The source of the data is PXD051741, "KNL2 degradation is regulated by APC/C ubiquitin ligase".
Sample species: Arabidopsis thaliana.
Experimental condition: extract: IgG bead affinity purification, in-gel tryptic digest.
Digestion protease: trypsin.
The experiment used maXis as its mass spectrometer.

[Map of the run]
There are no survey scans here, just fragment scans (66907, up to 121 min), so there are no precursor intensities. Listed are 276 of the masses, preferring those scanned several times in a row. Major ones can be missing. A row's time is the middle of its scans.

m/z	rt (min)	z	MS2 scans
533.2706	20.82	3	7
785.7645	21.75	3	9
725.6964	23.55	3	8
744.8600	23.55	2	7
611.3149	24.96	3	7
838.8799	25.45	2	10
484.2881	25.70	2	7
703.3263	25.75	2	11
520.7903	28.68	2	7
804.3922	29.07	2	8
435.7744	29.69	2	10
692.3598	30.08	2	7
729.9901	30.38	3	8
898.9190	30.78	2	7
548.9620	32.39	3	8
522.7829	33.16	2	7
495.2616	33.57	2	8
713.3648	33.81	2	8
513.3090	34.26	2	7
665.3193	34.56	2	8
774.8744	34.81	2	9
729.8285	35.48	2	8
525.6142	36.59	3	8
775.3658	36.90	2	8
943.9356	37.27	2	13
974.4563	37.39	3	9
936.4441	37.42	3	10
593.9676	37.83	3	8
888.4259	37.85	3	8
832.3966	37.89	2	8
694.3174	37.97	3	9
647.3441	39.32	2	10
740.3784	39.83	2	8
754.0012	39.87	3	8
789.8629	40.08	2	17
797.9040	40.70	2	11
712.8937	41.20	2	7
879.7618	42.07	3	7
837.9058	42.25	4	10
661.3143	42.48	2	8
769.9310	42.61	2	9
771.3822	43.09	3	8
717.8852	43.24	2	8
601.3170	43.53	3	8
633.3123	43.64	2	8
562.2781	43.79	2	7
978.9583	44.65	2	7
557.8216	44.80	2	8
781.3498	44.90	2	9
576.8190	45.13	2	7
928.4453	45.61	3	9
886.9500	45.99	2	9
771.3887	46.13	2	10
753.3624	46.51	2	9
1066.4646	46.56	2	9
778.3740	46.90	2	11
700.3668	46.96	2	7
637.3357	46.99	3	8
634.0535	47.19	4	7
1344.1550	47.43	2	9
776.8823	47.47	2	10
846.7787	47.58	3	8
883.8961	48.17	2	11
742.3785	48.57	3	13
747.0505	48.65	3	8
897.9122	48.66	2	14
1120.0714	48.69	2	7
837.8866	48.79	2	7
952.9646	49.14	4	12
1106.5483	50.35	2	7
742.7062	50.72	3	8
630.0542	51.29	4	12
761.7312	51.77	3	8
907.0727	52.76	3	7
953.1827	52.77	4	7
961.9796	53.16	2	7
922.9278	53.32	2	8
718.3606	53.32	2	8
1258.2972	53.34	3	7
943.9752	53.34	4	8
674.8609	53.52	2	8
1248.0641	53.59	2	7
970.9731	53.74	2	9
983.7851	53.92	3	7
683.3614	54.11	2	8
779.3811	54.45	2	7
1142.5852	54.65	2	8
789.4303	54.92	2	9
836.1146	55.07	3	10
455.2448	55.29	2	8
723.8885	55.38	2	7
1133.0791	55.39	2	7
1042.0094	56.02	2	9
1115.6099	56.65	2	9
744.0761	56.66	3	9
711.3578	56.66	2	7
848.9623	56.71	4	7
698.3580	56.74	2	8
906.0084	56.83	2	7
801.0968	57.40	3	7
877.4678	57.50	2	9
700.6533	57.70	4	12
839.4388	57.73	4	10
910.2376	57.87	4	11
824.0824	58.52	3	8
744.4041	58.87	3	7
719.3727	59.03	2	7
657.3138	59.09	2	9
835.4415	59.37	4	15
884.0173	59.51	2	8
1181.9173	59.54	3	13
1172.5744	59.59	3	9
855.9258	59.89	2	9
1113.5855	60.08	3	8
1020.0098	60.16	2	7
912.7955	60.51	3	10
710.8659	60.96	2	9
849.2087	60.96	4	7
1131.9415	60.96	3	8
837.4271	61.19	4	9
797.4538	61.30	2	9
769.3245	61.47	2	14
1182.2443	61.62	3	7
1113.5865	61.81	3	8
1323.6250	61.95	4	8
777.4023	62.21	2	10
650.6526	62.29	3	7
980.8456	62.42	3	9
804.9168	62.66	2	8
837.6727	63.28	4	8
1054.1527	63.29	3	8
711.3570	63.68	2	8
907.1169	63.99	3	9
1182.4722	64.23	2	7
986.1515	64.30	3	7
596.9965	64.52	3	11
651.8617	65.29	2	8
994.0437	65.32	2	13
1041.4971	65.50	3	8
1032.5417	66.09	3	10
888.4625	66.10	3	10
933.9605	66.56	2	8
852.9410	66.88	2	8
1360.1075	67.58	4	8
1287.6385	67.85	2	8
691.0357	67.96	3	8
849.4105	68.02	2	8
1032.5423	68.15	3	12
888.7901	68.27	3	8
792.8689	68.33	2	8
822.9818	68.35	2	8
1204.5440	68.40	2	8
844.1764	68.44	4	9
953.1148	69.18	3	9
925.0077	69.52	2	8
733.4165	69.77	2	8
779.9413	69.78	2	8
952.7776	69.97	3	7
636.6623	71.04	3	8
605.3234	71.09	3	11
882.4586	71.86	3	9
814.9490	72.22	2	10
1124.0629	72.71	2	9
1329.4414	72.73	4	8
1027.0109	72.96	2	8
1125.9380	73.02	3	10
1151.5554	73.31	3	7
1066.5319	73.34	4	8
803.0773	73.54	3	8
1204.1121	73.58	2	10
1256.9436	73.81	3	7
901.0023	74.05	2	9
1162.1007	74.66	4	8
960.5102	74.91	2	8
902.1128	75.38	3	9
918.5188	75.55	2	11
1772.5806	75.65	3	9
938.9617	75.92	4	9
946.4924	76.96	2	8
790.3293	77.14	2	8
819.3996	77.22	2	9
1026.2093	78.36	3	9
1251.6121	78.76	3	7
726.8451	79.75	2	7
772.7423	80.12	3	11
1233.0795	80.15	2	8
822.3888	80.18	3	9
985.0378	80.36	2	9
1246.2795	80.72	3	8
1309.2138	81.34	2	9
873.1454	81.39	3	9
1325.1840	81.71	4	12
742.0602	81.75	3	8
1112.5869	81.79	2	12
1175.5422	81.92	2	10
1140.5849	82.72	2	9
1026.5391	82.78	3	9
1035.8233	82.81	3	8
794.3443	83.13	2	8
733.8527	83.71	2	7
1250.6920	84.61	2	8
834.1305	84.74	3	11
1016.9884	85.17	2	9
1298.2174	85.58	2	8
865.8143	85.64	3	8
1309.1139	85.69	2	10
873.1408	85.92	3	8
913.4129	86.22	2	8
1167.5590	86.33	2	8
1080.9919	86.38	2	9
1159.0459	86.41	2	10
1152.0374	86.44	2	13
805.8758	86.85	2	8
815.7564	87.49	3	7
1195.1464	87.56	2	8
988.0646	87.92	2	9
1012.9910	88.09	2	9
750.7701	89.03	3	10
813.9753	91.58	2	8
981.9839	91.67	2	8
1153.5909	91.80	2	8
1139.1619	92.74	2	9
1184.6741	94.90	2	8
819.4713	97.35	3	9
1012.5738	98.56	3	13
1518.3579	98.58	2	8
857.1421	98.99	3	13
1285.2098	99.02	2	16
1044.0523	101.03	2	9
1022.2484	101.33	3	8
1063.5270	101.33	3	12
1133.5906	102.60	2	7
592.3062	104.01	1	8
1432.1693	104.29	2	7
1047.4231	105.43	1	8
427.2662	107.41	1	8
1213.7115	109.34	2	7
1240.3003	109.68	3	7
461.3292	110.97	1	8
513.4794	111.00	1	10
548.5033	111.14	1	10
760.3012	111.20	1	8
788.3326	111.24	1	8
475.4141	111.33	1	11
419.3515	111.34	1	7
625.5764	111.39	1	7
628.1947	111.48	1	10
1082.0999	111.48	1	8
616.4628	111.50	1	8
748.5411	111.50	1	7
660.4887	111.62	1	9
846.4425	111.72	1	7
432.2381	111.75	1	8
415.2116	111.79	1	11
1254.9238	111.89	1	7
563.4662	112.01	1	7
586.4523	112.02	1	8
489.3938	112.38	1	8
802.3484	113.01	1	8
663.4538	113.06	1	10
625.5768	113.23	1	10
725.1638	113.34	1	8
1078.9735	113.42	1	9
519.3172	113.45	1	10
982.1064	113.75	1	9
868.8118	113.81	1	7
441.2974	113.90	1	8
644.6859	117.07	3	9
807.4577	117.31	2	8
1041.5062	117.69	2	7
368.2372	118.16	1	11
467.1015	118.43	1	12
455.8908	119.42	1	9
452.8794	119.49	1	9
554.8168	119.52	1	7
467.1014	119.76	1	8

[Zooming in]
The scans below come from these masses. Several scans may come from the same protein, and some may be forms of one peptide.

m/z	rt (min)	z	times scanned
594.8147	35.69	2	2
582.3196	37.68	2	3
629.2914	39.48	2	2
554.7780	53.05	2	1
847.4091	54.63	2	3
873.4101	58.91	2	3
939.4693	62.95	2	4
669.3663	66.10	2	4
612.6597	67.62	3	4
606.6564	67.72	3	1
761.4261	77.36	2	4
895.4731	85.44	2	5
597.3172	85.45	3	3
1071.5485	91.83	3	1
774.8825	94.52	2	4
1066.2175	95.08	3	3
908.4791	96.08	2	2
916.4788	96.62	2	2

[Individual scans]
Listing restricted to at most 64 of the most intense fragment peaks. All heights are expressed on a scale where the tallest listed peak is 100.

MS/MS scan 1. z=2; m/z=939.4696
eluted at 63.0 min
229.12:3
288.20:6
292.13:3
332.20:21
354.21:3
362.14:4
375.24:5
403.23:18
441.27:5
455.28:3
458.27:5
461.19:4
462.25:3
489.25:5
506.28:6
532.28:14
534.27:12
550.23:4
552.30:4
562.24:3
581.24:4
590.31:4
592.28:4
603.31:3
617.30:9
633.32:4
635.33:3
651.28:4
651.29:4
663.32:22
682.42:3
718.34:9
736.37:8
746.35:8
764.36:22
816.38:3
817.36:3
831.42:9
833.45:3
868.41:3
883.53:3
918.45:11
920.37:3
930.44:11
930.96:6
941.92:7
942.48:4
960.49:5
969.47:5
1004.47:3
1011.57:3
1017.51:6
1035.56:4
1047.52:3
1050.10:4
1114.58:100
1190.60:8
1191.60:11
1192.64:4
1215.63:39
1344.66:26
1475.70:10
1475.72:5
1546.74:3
Call: ALFAMETPVSLDAEDIR (prob. 0.99)
Marked peaks:
* 1114.58 = y(10)
* 1215.63 = y(11)
* 1344.66 = y(12)
* 764.36 = b(7)
* 663.32 = b(6)
* 332.20 = b(3)
* 403.23 = b(4)
* 532.28 = y(4)
* 534.27 = b(5)
* 918.45 = y(8)
* 1475.70 = b(14)
* 831.42 = y(7)
* 718.34 = y(6)
* 746.35 = b(7)-H2O
* 736.37 = a(7)
* 288.20 = y(2)
* 1017.51 = y(9)
* 506.28 = a(5)
* 930.96 = prec-NH3²⁺
* 960.49 = b(9)
* 375.24 = a(4)
* 942.48 = b(9)-H2O
* 229.12 = internal LD
* 1546.74 = y(14)
* 1047.52 = b(10)
* 603.31 = y(5)

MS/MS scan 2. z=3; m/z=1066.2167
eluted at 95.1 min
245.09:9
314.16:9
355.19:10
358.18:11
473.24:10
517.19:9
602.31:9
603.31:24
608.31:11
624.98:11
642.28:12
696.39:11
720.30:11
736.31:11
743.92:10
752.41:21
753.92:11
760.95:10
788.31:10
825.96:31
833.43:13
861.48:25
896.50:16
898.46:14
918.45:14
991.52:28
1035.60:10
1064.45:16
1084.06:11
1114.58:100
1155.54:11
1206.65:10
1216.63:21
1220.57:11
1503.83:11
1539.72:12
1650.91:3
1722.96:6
Relative to scan 1, the neutral mass is about 1318.70 Da heavier. Shared peaks include scan 1's y(5), y(8) and y(10). Shifted by that mass: scan 1's b(3) to 1650.91 (b(14) here).
Call: DIMQNHLLQILALFAMETPVSLDAEDIR (prob. 0.90)
Marked peaks:
* 1114.58 = y(10)
* 825.96 = b(14)²⁺
* 991.52 = b(17)²⁺
* 861.48 = b(15)²⁺
* 603.31 = y(5)
* 752.41 = b(13)²⁺
* 918.45 = y(8)
* 1503.83 = b(13)
* 608.31 = y(11)²⁺
* 743.92 = b(13)-NH3²⁺
* 1206.65 = b(10)
* 1650.91 = b(14)

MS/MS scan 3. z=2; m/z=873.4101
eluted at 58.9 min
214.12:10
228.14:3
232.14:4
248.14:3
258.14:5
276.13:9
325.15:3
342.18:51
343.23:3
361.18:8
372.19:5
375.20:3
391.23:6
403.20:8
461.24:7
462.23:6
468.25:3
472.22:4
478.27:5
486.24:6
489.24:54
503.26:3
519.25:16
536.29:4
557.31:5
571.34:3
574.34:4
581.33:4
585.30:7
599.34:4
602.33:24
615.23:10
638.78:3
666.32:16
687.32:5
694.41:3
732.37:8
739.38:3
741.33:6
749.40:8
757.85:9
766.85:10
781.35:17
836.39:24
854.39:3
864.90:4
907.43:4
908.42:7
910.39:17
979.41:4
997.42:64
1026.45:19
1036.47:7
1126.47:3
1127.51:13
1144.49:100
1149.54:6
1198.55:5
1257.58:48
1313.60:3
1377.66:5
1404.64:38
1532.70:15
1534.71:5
Call: NVQFIFSEDFGTEGR (prob. 0.99)
Marked peaks:
* 1144.49 = y(10)
* 997.42 = y(9)
* 489.24 = b(4)
* 342.18 = b(3)
* 1257.58 = y(11)
* 1404.64 = y(12)
* 602.33 = b(5)
* 910.39 = y(8)
* 781.35 = y(7)
* 666.32 = y(6)
* 519.25 = y(5)
* 1532.70 = y(13)
* 214.12 = b(2)
* 766.85 = y(13)²⁺
* 757.85 = y(13)-H2O²⁺
* 276.13 = internal QF
* 732.37 = b(6)-NH3
* 749.40 = b(6)
* 361.18 = y(3)
* 585.30 = b(5)-NH3
* 462.23 = y(4)
* 979.41 = y(9)-H2O
* 574.34 = a(5)
* 472.22 = b(4)-NH3
* 232.14 = y(2)
* 864.90 = prec-NH3²⁺
* 248.14 = internal QF-CO
* 1126.47 = y(10)-H2O
* 375.20 = internal VQF
* 228.14 = internal VQ
* 325.15 = b(3)-NH3

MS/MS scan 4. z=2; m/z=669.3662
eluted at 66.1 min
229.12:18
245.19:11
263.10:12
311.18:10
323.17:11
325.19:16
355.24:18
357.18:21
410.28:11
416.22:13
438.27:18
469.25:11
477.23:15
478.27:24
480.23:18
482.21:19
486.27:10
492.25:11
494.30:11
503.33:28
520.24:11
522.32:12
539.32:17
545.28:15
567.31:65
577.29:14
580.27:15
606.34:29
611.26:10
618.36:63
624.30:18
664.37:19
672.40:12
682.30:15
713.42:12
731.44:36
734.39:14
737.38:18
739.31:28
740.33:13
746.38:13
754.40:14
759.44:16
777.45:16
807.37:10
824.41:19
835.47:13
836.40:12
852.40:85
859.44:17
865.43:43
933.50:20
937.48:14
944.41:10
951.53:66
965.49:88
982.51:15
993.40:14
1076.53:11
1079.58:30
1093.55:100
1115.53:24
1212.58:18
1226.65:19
Call: DIMQNHLLQIL (prob. 0.95)
Marked peaks:
* 1093.55 = b(9)
* 965.49 = b(8)
* 852.40 = b(7)
* 739.31 = b(6)
* 478.27 = internal NHLL
* 824.41 = a(7)
* 229.12 = b(2)
* 245.19 = y(2)
* 1076.53 = b(9)-NH3

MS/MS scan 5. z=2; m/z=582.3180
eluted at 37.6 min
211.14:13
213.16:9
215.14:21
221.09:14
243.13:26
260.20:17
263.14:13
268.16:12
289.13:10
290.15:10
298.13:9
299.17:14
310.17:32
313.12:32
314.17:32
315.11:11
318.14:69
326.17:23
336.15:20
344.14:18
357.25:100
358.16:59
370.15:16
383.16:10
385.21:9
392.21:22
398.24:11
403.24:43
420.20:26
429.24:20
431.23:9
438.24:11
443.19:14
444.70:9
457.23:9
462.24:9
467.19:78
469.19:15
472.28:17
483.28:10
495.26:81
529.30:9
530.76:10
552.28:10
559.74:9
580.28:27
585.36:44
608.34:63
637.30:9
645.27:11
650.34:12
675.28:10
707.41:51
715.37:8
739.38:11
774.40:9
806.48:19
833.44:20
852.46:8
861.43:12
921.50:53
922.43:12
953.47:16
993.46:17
Call: LEDVVIGQYK (prob. 0.99)
Marked peaks:
* 495.26 = y(4)
* 608.34 = y(5)
* 358.16 = b(3)
* 921.50 = y(8)
* 707.41 = y(6)
* 310.17 = y(2)
* 314.17 = internal DVV
* 243.13 = b(2)
* 215.14 = a(2)
* 429.24 = a(4)
* 806.48 = y(7)
* 344.14 = internal EDV
* 438.24 = y(3)
* 398.24 = internal VIGQ
* 462.24 = internal IGQY
* 457.23 = b(4)

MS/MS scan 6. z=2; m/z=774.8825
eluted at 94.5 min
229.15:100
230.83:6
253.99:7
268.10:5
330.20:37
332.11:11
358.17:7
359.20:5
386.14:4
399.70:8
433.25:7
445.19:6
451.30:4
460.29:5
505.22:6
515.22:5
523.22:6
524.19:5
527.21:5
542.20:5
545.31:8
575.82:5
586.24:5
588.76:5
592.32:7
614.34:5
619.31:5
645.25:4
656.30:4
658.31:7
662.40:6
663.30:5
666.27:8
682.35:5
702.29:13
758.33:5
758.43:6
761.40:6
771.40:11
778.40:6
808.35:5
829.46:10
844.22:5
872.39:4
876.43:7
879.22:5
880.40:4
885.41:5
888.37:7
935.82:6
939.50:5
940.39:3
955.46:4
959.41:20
Call: SDELDAAWALFTPL (prob. 0.99)
Marked peaks:
* 229.15 = y(2)
* 330.20 = y(3)
* 959.41 = b(9)
* 702.29 = b(7)
* 332.11 = b(3)
* 829.46 = y(7)-H2O
* 888.37 = b(8)
* 433.25 = internal ALFT
* 445.19 = b(4)
* 542.20 = b(5)-H2O

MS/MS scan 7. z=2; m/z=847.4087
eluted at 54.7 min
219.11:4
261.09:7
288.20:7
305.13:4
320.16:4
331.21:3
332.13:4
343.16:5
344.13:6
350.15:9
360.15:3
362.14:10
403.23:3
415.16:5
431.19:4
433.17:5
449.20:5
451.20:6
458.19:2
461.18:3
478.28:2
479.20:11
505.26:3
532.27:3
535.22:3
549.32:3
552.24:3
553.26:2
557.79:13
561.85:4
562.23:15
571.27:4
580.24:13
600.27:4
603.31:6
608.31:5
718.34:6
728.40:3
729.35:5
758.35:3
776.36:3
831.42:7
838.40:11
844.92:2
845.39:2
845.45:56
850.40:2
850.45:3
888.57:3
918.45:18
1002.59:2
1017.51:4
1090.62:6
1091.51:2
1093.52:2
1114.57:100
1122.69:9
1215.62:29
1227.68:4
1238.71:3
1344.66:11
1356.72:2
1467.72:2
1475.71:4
Compared with scan 1, the neutral mass is about 184.12 Da lighter. The peaks in common include scan 1's y(5), y(6), y(7), y(8), y(9), y(10), y(11) and y(12). Moved by the same mass: that scan's b(4) to 219.11 (b(2) here), b(5) to 350.15 (b(3) here), b(6) to 479.20 (b(4) here), b(7) to 580.24 (b(5) here), b(9) to 776.36 (b(7) here).
Call: FAMETPVSLDAEDIR (prob. 0.99)
Marked peaks:
* 1114.57 = y(10)
* 1215.62 = y(11)
* 918.45 = y(8)
* 562.23 = b(5)-H2O
* 557.79 = y(10)²⁺
* 580.24 = b(5)
* 838.40 = prec-H2O²⁺
* 479.20 = b(4)
* 1344.66 = y(12)
* 362.14 = internal MET
* 350.15 = b(3)
* 831.42 = y(7)
* 288.20 = y(2)
* 261.09 = internal ME
* 718.34 = y(6)
* 603.31 = y(5)
* 451.20 = a(4)
* 344.13 = internal MET-H2O
* 608.31 = y(11)²⁺
* 433.17 = internal AMET
* 729.35 = y(13)-H2O²⁺
* 219.11 = b(2)
* 1017.51 = y(9)
* 1475.71 = y(13)
* 332.13 = internal AME
* 461.18 = b(4)-H2O
* 776.36 = b(7)
* 532.27 = y(4)
* 403.23 = y(3)
* 758.35 = b(7)-H2O
* 552.24 = a(5)
* 1091.51 = b(10)
* 845.39 = b(8)-H2O

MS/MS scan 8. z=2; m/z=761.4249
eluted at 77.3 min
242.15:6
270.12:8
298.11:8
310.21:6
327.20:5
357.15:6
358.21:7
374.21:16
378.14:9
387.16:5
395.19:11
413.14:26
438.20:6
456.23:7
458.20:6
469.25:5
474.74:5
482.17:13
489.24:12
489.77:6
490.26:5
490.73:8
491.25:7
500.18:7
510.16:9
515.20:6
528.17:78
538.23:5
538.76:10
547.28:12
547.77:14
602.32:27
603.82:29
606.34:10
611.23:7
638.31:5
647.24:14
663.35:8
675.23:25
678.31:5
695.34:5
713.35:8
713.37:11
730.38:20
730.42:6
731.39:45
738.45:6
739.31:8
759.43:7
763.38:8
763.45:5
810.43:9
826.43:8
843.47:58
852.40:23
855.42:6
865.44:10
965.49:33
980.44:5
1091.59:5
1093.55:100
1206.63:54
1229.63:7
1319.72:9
Relative to scan 4, the neutral mass is about 184.12 Da heavier. The peaks in common include that scan's b(6), b(7), b(8) and b(9).
Call: DIMQNHLLQILAL (prob. 0.95)
Marked peaks:
* 1093.55 = b(9)
* 1206.63 = b(10)
* 965.49 = b(8)
* 603.82 = b(10)²⁺
* 852.40 = b(7)
* 547.77 = b(9)²⁺ iso1
* 547.28 = b(9)²⁺
* 538.76 = b(9)-NH3²⁺
* 1319.72 = b(11)
* 739.31 = b(6)
* 474.74 = b(8)-NH3²⁺

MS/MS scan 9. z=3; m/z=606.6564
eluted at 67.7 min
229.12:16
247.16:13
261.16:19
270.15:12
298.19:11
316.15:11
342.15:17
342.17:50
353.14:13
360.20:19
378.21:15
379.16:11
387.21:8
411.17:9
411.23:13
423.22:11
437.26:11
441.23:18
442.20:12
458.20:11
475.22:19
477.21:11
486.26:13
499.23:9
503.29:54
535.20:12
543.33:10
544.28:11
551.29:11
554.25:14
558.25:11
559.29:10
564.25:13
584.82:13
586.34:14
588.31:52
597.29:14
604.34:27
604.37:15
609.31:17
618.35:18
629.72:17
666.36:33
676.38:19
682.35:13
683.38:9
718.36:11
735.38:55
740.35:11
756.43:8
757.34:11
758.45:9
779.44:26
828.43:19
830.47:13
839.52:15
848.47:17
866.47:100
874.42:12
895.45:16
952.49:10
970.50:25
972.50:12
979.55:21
Call: GS(-18.01)LTPTFAAAALFIDNAR (prob. 0.15); or GSLTPT(-18.01)FAAAALFIDNAR (prob. 0.10); or GSLT(-18.01)PTFAAAALFIDNAR (prob. 0.10)
These differ only in where the modification sits.
Marked peaks, assuming the first:
* 735.38 = y(6)
* 588.31 = y(5)
* 970.50 = b(11)
* 828.43 = b(9)
* 360.20 = y(3)
* 475.22 = y(4)
* 848.47 = y(7)
* 682.35 = y(13)-NH3²⁺
* 718.36 = y(6)-NH3
* 458.20 = y(4)-NH3
* 952.49 = b(11)-H2O
* 559.29 = internal PTFAAA

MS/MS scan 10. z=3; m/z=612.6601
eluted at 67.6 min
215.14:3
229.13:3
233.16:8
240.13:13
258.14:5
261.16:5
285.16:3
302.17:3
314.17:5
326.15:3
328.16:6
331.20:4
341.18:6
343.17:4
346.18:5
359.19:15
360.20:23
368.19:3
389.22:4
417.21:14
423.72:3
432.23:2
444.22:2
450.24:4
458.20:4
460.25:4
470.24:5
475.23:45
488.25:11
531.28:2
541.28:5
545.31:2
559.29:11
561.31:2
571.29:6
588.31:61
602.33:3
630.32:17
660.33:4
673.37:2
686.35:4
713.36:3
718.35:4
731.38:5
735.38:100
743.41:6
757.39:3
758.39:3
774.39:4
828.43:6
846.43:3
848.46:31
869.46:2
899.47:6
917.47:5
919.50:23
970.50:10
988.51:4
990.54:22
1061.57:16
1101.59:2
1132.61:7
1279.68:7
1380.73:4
Call: GSLTPTFAAAALFIDNAR (prob. 0.99)
Marked peaks:
* 735.38 = y(6)
* 588.31 = y(5)
* 475.23 = y(4)
* 848.46 = y(7)
* 360.20 = y(3)
* 919.50 = y(8)
* 990.54 = y(9)
* 1061.57 = y(10)
* 359.19 = b(4)
* 417.21 = internal PTFA
* 240.13 = b(3)-H2O
* 488.25 = internal PTFAA
* 559.29 = internal PTFAAA
* 970.50 = b(11)-H2O
* 233.16 = internal LF-CO
* 1132.61 = y(11)
* 1279.68 = y(12)
* 828.43 = b(9)-H2O
* 341.18 = b(4)-H2O
* 899.47 = b(10)-H2O
* 328.16 = internal PTF-H2O
* 261.16 = internal LF
* 258.14 = b(3)
* 917.47 = b(10)
* 346.18 = internal PTF
* 331.20 = a(4)
* 718.35 = y(6)-NH3
* 1380.73 = y(13)
* 988.51 = b(11)
* 686.35 = b(7)-H2O
* 460.25 = y(8)²⁺
* 343.17 = y(3)-NH3
* 458.20 = y(4)-NH3
* 215.14 = internal LT
* 846.43 = b(9)
* 368.19 = y(6)²⁺
* 229.13 = y(2)-NH3
* 757.39 = b(8)-H2O
* 285.16 = internal AAAA
* 302.17 = internal SLT
* 1101.59 = b(12)
* 531.28 = y(10)²⁺

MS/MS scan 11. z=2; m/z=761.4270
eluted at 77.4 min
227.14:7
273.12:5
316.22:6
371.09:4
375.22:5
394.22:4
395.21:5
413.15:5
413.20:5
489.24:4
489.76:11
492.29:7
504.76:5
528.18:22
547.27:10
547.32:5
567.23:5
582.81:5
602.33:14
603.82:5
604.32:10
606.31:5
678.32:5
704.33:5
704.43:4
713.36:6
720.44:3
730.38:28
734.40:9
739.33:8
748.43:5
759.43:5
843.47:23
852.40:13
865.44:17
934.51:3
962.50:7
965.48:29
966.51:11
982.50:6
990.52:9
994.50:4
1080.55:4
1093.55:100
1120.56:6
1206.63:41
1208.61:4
The same precursor as scan 8 and at about the same time. Recurring here: scan 8's b(6), b(7), b(8), b(9), b(9)²⁺, b(10) and b(10)²⁺.
Call: DIMQNHLLQILAL (prob. 0.70)
Marked peaks:
* 1093.55 = b(9)
* 1206.63 = b(10)
* 965.48 = b(8)
* 852.40 = b(7)
* 547.27 = b(9)²⁺
* 739.33 = b(6)
* 492.29 = internal HLLQ
* 316.22 = y(3)
* 603.82 = b(10)²⁺

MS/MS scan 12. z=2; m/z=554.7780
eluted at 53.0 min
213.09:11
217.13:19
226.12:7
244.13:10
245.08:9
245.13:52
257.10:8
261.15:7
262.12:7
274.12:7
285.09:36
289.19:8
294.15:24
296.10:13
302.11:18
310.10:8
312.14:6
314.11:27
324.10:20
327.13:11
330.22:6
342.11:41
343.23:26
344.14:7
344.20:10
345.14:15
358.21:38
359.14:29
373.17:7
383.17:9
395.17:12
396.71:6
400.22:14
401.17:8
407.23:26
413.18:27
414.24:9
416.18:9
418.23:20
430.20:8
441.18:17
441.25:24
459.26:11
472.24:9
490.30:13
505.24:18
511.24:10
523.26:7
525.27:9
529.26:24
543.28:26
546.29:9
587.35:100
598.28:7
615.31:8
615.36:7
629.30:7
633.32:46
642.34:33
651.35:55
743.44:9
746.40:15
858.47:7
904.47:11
Call: WDGVPFLM(+15.99)K (prob. 0.99)
Marked peaks:
* 587.35 = y(5)-CH4SO
* 651.35 = y(5)
* 359.14 = b(3)
* 343.23 = y(3)-CH4SO
* 407.23 = y(3)
* 294.15 = y(2)
* 302.11 = b(2)
* 490.30 = y(4)-CH4SO
* 743.44 = y(7)-CH4SO
* 274.12 = a(2)
* 858.47 = y(8)-CH4SO
Apparently also in the isolation window: GLKDEVLSALSQEAAK, charge 3, m/z 553.64; its peaks: b(4) 414.24, y(4) 418.23, b(5) 543.28, y(5) 546.29, y(6) 633.32, b(6) 642.34, y(7) 746.40, y(9) 904.47

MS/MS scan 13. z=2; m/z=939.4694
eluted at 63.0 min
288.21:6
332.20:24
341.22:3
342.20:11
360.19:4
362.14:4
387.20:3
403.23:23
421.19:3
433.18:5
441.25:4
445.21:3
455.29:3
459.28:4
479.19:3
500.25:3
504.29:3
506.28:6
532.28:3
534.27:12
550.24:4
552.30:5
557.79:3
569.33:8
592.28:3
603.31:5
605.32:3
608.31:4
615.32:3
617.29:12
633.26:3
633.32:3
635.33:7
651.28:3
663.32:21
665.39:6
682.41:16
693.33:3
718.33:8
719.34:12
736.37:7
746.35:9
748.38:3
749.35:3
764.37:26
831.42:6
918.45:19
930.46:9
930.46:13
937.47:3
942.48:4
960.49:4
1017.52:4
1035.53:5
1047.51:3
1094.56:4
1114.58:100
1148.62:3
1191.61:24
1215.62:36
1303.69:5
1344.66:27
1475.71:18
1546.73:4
The same precursor as scan 1 and at about the same time. The peaks in common include scan 1's y(6), y(7), y(8), y(9), y(10), y(11), y(12) and y(14).
Call: ALFAMETPVSLDAEDIR (prob. 0.99)
Marked peaks:
* 1114.58 = y(10)
* 1215.62 = y(11)
* 1344.66 = y(12)
* 764.37 = b(7)
* 332.20 = b(3)
* 403.23 = b(4)
* 663.32 = b(6)
* 918.45 = y(8)
* 1475.71 = b(14)
* 930.46 = prec-H2O²⁺
* 534.27 = b(5)
* 746.35 = b(7)-H2O
* 718.33 = y(6)
* 736.37 = a(7)
* 831.42 = y(7)
* 506.28 = a(5)
* 288.21 = y(2)
* 433.18 = internal AMET
* 603.31 = y(5)
* 1017.52 = y(9)
* 1546.73 = y(14)
* 960.49 = b(9)
* 362.14 = internal MET
* 942.48 = b(9)-H2O
* 608.31 = y(11)²⁺
* 500.25 = y(9)-H2O²⁺
* 479.19 = internal FAME
* 532.28 = y(4)
* 1047.51 = b(10)
* 557.79 = y(10)²⁺

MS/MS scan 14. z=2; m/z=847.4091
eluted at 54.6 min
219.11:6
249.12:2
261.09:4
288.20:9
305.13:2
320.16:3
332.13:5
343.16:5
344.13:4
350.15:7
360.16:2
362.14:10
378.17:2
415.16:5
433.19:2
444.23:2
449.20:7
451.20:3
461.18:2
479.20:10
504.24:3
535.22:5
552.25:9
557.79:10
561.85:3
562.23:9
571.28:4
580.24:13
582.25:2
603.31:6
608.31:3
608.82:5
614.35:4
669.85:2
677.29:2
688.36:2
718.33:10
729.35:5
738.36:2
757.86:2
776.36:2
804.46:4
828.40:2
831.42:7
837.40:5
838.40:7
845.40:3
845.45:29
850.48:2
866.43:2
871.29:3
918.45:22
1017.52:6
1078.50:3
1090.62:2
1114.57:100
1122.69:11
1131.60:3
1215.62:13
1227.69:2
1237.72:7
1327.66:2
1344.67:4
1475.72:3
The same precursor as scan 7 and at about the same time. Shared peaks include scan 7's y(8), y(9), y(10), y(10)²⁺, y(11), y(11)²⁺, y(12) and y(13).
Call: FAMETPVSLDAEDIR (prob. 0.99)
Marked peaks:
* 1114.57 = y(10)
* 918.45 = y(8)
* 1215.62 = y(11)
* 580.24 = b(5)
* 557.79 = y(10)²⁺
* 718.33 = y(6)
* 362.14 = internal MET
* 479.20 = b(4)
* 552.25 = a(5)
* 288.20 = y(2)
* 562.23 = b(5)-H2O
* 838.40 = prec-H2O²⁺
* 831.42 = y(7)
* 350.15 = b(3)
* 1017.52 = y(9)
* 219.11 = b(2)
* 603.31 = y(5)
* 729.35 = y(13)-H2O²⁺
* 332.13 = internal AME
* 344.13 = internal MET-H2O
* 261.09 = internal ME
* 1344.67 = y(12)
* 451.20 = a(4)
* 1475.72 = y(13)
* 608.31 = y(11)²⁺
* 776.36 = b(7)
* 461.18 = b(4)-H2O
* 677.29 = b(6)
* 738.36 = y(13)²⁺

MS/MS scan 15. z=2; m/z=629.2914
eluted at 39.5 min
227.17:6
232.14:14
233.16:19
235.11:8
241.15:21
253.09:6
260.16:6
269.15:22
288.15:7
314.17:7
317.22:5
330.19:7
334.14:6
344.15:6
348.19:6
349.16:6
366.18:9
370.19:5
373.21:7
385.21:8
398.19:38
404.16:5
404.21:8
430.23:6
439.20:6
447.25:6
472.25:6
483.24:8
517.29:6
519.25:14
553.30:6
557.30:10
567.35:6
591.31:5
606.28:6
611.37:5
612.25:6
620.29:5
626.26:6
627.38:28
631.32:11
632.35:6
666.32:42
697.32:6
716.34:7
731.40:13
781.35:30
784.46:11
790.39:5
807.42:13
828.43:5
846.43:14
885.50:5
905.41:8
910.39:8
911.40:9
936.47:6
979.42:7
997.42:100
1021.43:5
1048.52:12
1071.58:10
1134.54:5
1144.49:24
Relative to scan 3, the neutral mass is about 488.24 Da lighter. Recurring here: scan 3's y(2), y(5), y(6), y(7), y(8), y(9) and y(10).
Call: IFSEDFGTEGR (prob. 0.99)
Marked peaks:
* 997.42 = y(9)
* 666.32 = y(6)
* 781.35 = y(7)
* 1144.49 = y(10)
* 233.16 = a(2)
* 519.25 = y(5)
* 232.14 = y(2)
* 910.39 = y(8)
* 979.42 = y(9)-H2O
* 344.15 = y(3)-NH3
* 348.19 = b(3)

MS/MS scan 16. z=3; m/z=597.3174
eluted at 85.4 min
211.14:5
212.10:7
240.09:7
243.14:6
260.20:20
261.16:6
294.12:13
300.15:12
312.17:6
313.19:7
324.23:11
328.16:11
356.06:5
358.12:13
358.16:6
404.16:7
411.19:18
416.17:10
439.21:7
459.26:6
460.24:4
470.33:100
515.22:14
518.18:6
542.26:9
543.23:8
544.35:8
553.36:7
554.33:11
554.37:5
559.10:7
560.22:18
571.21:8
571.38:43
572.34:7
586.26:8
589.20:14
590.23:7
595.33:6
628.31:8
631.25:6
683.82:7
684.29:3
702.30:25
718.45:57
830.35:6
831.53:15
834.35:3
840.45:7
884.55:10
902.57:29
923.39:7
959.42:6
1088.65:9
Against scan 6, the neutral mass is about 241.18 Da heavier. The peaks in common include that scan's b(7) and b(9). Shifted by that mass: scan 6's y(2) to 470.33 (y(4) here), y(3) to 571.38 (y(5) here).
Call: SDELDAAWALFTPLLK (prob. 0.99)
Marked peaks:
* 470.33 = y(4)
* 718.45 = y(6)
* 571.38 = y(5)
* 902.57 = y(8)
* 702.30 = b(7)
* 260.20 = y(2)
* 560.22 = b(5)
* 831.53 = y(7)
* 300.15 = internal LDA
* 324.23 = internal PLL
* 884.55 = y(8)-H2O
* 1088.65 = y(9)
* 553.36 = y(5)-H2O
* 459.26 = internal LFTP
* 959.42 = b(9)
* 243.14 = internal EL
* 261.16 = internal LF
* 631.25 = b(6)
* 358.16 = internal DEL
* 211.14 = internal PL
* 684.29 = b(7)-H2O

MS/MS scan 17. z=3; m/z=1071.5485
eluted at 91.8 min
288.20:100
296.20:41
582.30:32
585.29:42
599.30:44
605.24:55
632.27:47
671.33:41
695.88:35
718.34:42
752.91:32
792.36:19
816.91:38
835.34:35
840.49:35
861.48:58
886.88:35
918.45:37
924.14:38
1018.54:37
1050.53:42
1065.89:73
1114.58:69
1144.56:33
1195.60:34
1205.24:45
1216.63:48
Against scan 2, the neutral mass is about 16.00 Da heavier. Recurring here: scan 2's b(15)²⁺, y(8) and y(10).
Call: DIMQNHLLQILALFAM(+15.99)ETPVSLDAEDIR (prob. 0.60)
Marked peaks:
* 288.20 = y(2)
* 1065.89 = prec-NH3³⁺
* 1114.58 = y(10)
* 861.48 = b(15)²⁺
* 718.34 = y(6)
* 918.45 = y(8)
* 695.88 = b(12)²⁺

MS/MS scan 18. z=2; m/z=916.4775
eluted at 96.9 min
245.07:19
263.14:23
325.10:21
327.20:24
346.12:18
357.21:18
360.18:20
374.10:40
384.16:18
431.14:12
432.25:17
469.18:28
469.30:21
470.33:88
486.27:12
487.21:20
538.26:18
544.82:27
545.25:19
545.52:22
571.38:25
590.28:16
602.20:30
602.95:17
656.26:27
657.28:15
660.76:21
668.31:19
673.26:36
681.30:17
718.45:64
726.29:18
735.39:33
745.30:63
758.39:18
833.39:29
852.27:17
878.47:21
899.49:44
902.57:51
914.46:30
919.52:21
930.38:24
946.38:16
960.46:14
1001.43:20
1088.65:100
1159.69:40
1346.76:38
Against scan 16, the neutral mass is about 42.01 Da heavier. Recurring here: scan 16's y(4), y(5), y(6), y(8) and y(9). Shifted by that mass: that scan's b(6) to 673.26, b(9) to 1001.43.
Call: (+42.01)-SDELDAAWALFTPLLK (prob. 0.85)
Marked peaks:
* 1088.65 = y(9)
* 470.33 = y(4)
* 718.45 = y(6)
* 902.57 = y(8)
* 1159.69 = y(10)
* 673.26 = b(6)
* 469.18 = b(4)-H2O
* 544.82 = y(9)²⁺
* 571.38 = y(5)
* 930.38 = b(8)
* 1001.43 = b(9)
* 487.21 = b(4)
* 245.07 = b(2)
* 346.12 = a(3)
* 726.29 = b(7)-H2O

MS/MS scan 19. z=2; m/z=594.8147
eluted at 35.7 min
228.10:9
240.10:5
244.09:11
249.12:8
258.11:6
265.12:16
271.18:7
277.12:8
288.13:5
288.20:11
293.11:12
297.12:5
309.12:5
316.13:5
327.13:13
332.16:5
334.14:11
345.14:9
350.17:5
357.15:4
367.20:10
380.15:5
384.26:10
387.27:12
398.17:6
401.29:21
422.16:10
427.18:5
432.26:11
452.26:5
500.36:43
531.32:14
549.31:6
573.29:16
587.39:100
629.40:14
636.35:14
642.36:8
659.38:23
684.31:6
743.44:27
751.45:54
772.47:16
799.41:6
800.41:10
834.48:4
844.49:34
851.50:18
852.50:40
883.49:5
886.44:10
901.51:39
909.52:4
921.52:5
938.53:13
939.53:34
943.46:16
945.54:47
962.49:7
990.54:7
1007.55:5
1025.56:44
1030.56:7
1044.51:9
Call: DQTTNELVIR (prob. 0.99)
Marked peaks:
* 945.54 = y(8)
* 500.36 = y(4)
* 844.49 = y(7)
* 743.44 = y(6)
* 629.40 = y(5)
* 327.13 = b(3)-H2O
* 387.27 = y(3)
* 288.20 = y(2)
* 244.09 = b(2)
* 345.14 = b(3)
* 271.18 = y(2)-NH3

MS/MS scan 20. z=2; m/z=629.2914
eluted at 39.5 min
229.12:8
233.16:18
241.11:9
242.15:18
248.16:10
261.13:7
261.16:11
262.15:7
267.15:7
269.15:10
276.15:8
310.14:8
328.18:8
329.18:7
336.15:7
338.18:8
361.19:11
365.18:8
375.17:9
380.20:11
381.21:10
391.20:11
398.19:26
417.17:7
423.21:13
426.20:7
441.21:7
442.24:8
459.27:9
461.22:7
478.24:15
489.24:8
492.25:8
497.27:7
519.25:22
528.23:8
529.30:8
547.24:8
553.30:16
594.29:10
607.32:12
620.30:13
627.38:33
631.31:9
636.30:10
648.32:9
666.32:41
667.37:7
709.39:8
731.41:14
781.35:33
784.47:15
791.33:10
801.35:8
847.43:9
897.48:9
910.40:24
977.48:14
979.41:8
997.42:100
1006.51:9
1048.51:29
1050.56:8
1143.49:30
Same precursor as scan 15 and at about the same time. Recurring here: that scan's y(5), y(6), y(7), y(8) and y(9).
Call: IFSEDFGTEGR (prob. 0.99)
Marked peaks:
* 997.42 = y(9)
* 666.32 = y(6)
* 781.35 = y(7)
* 910.40 = y(8)
* 519.25 = y(5)
* 233.16 = a(2)
* 361.19 = y(3)
* 261.16 = b(2)
* 979.41 = y(9)-H2O

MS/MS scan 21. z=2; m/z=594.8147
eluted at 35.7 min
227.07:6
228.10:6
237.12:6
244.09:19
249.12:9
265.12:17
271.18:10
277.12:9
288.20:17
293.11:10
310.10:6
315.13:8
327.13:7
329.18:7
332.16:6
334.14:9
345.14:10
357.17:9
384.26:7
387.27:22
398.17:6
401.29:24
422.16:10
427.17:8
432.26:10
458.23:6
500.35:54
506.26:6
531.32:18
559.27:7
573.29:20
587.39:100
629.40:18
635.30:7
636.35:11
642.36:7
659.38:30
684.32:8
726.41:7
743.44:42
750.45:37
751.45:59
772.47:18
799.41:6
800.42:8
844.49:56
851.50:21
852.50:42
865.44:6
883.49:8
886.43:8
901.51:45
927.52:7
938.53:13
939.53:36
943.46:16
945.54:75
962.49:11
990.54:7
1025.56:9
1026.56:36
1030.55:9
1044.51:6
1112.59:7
The same precursor as scan 19 and at about the same time. The peaks in common include scan 19's b(3), y(2), y(3), y(4), y(5), y(6), y(7) and y(8).
Call: DQTTNELVIR (prob. 0.99)
Marked peaks:
* 945.54 = y(8)
* 844.49 = y(7)
* 500.35 = y(4)
* 743.44 = y(6)
* 387.27 = y(3)
* 244.09 = b(2)
* 629.40 = y(5)
* 288.20 = y(2)
* 345.14 = b(3)
* 271.18 = y(2)-NH3
* 357.17 = internal NEL
* 327.13 = b(3)-H2O
* 726.41 = y(6)-NH3
* 927.52 = y(8)-H2O
* 458.23 = internal TNEL
* 227.07 = b(2)-NH3

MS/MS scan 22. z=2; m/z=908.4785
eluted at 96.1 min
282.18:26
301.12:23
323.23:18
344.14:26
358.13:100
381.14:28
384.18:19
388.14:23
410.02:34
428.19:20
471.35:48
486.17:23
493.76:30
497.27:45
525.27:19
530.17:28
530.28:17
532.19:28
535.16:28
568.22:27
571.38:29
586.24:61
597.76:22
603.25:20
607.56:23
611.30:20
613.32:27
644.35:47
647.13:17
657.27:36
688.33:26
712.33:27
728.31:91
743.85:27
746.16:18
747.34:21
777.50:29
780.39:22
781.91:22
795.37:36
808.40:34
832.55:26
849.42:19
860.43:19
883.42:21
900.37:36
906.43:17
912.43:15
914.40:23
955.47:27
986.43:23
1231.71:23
Call: (+26.02)-SDELDAAWALFTPLLK (prob. 0.40)
Marked peaks:
* 358.13 = b(3)
* 728.31 = b(7)
* 586.24 = b(5)
* 657.27 = b(6)
* 571.38 = y(5)
* 568.22 = b(5)-H2O
* 914.40 = b(8)

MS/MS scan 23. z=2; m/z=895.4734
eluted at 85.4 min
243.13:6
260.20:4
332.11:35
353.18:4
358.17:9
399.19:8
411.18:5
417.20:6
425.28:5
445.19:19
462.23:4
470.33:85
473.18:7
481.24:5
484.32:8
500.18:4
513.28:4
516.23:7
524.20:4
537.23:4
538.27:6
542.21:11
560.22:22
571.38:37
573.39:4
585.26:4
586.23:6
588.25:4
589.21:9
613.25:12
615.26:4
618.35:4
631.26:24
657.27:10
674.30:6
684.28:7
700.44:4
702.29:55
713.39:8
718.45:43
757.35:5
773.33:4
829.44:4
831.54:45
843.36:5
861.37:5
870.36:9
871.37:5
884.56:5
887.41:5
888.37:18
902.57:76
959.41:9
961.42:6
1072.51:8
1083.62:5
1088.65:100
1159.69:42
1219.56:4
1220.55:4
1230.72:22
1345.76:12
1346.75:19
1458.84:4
Same neutral mass as scan 16, in a different charge state and at about the same time. Shared peaks include scan 16's b(9), y(2), y(4), y(5), y(6), y(7), y(8) and y(9).
Call: SDELDAAWALFTPLLK (prob. 0.99)
Marked peaks:
* 1088.65 = y(9)
* 470.33 = y(4)
* 902.57 = y(8)
* 702.29 = b(7)
* 831.54 = y(7)
* 718.45 = y(6)
* 1159.69 = y(10)
* 571.38 = y(5)
* 332.11 = b(3)
* 631.26 = b(6)
* 1230.72 = y(11)
* 560.22 = b(5)
* 445.19 = b(4)
* 1346.75 = y(12) iso1
* 888.37 = b(8)
* 1345.76 = y(12)
* 613.25 = b(6)-H2O
* 542.21 = b(5)-H2O
* 870.36 = b(8)-H2O
* 959.41 = b(9)
* 684.28 = b(7)-H2O
* 473.18 = internal DELD
* 417.20 = a(4)
* 674.30 = a(7)
* 243.13 = internal EL
* 425.28 = internal TPLL
* 884.56 = y(8)-H2O
* 1219.56 = b(11)
* 700.44 = y(6)-H2O
* 260.20 = y(2)
* 1458.84 = y(13)

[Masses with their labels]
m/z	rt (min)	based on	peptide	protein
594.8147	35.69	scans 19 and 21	DQTTNELVIR	G6PD3
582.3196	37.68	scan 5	LEDVVIGQYK	G6PD3
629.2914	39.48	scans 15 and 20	IFSEDFGTEGR	G6PD3 (or a close relative)
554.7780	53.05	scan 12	WDGVPFLM(+15.99)K	G6PD3 (or a close relative)
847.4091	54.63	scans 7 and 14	FAMETPVSLDAEDIR	G6PD3 (or a close relative)
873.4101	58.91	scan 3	NVQFIFSEDFGTEGR	G6PD3 (or a close relative)
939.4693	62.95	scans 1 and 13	ALFAMETPVSLDAEDIR	G6PD3 (or a close relative)
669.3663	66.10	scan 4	DIMQNHLLQIL	G6PD3 (or a close relative)
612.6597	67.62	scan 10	GSLTPTFAAAALFIDNAR	G6PD3 (or a close relative)
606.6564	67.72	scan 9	GS(-18.01)LTPTFAAAALFIDNAR (only a guess)	G6PD3 (or a close relative), if the peptide is right
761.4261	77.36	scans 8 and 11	DIMQNHLLQILAL	G6PD3 (or a close relative)
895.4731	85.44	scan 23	SDELDAAWALFTPLLK	G6PD3
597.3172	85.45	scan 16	SDELDAAWALFTPLLK	G6PD3
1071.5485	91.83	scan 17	DIMQNHLLQILALFAM(+15.99)ETPVSLDAEDIR (uncertain)	G6PD3 (or a close relative), if the peptide is right
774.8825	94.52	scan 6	SDELDAAWALFTPL	G6PD3
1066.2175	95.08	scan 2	DIMQNHLLQILALFAMETPVSLDAEDIR	G6PD3 (or a close relative)
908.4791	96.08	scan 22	(+26.02)-SDELDAAWALFTPLLK (only a guess)	G6PD3, if the peptide is right
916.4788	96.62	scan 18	(+42.01)-SDELDAAWALFTPLLK	G6PD3

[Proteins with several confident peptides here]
- Scans 1, 2, 3, 4, 5, 6, 7, 8, 10, 12, 13, 14, 15, 16, 18, 19, 20, 21 and 23: 13 peptides of Glucose-6-phosphate 1-dehydrogenase 3, chloroplastic (G6PD3, Q8L743). These scans cover residues 317-331, 343-370, 385-394, 415-441, 474-483 and 544-559 of its 599 residues. 9 of the peptides could also come from a close relative. Scans 9, 11, 17 and 22 may belong here too.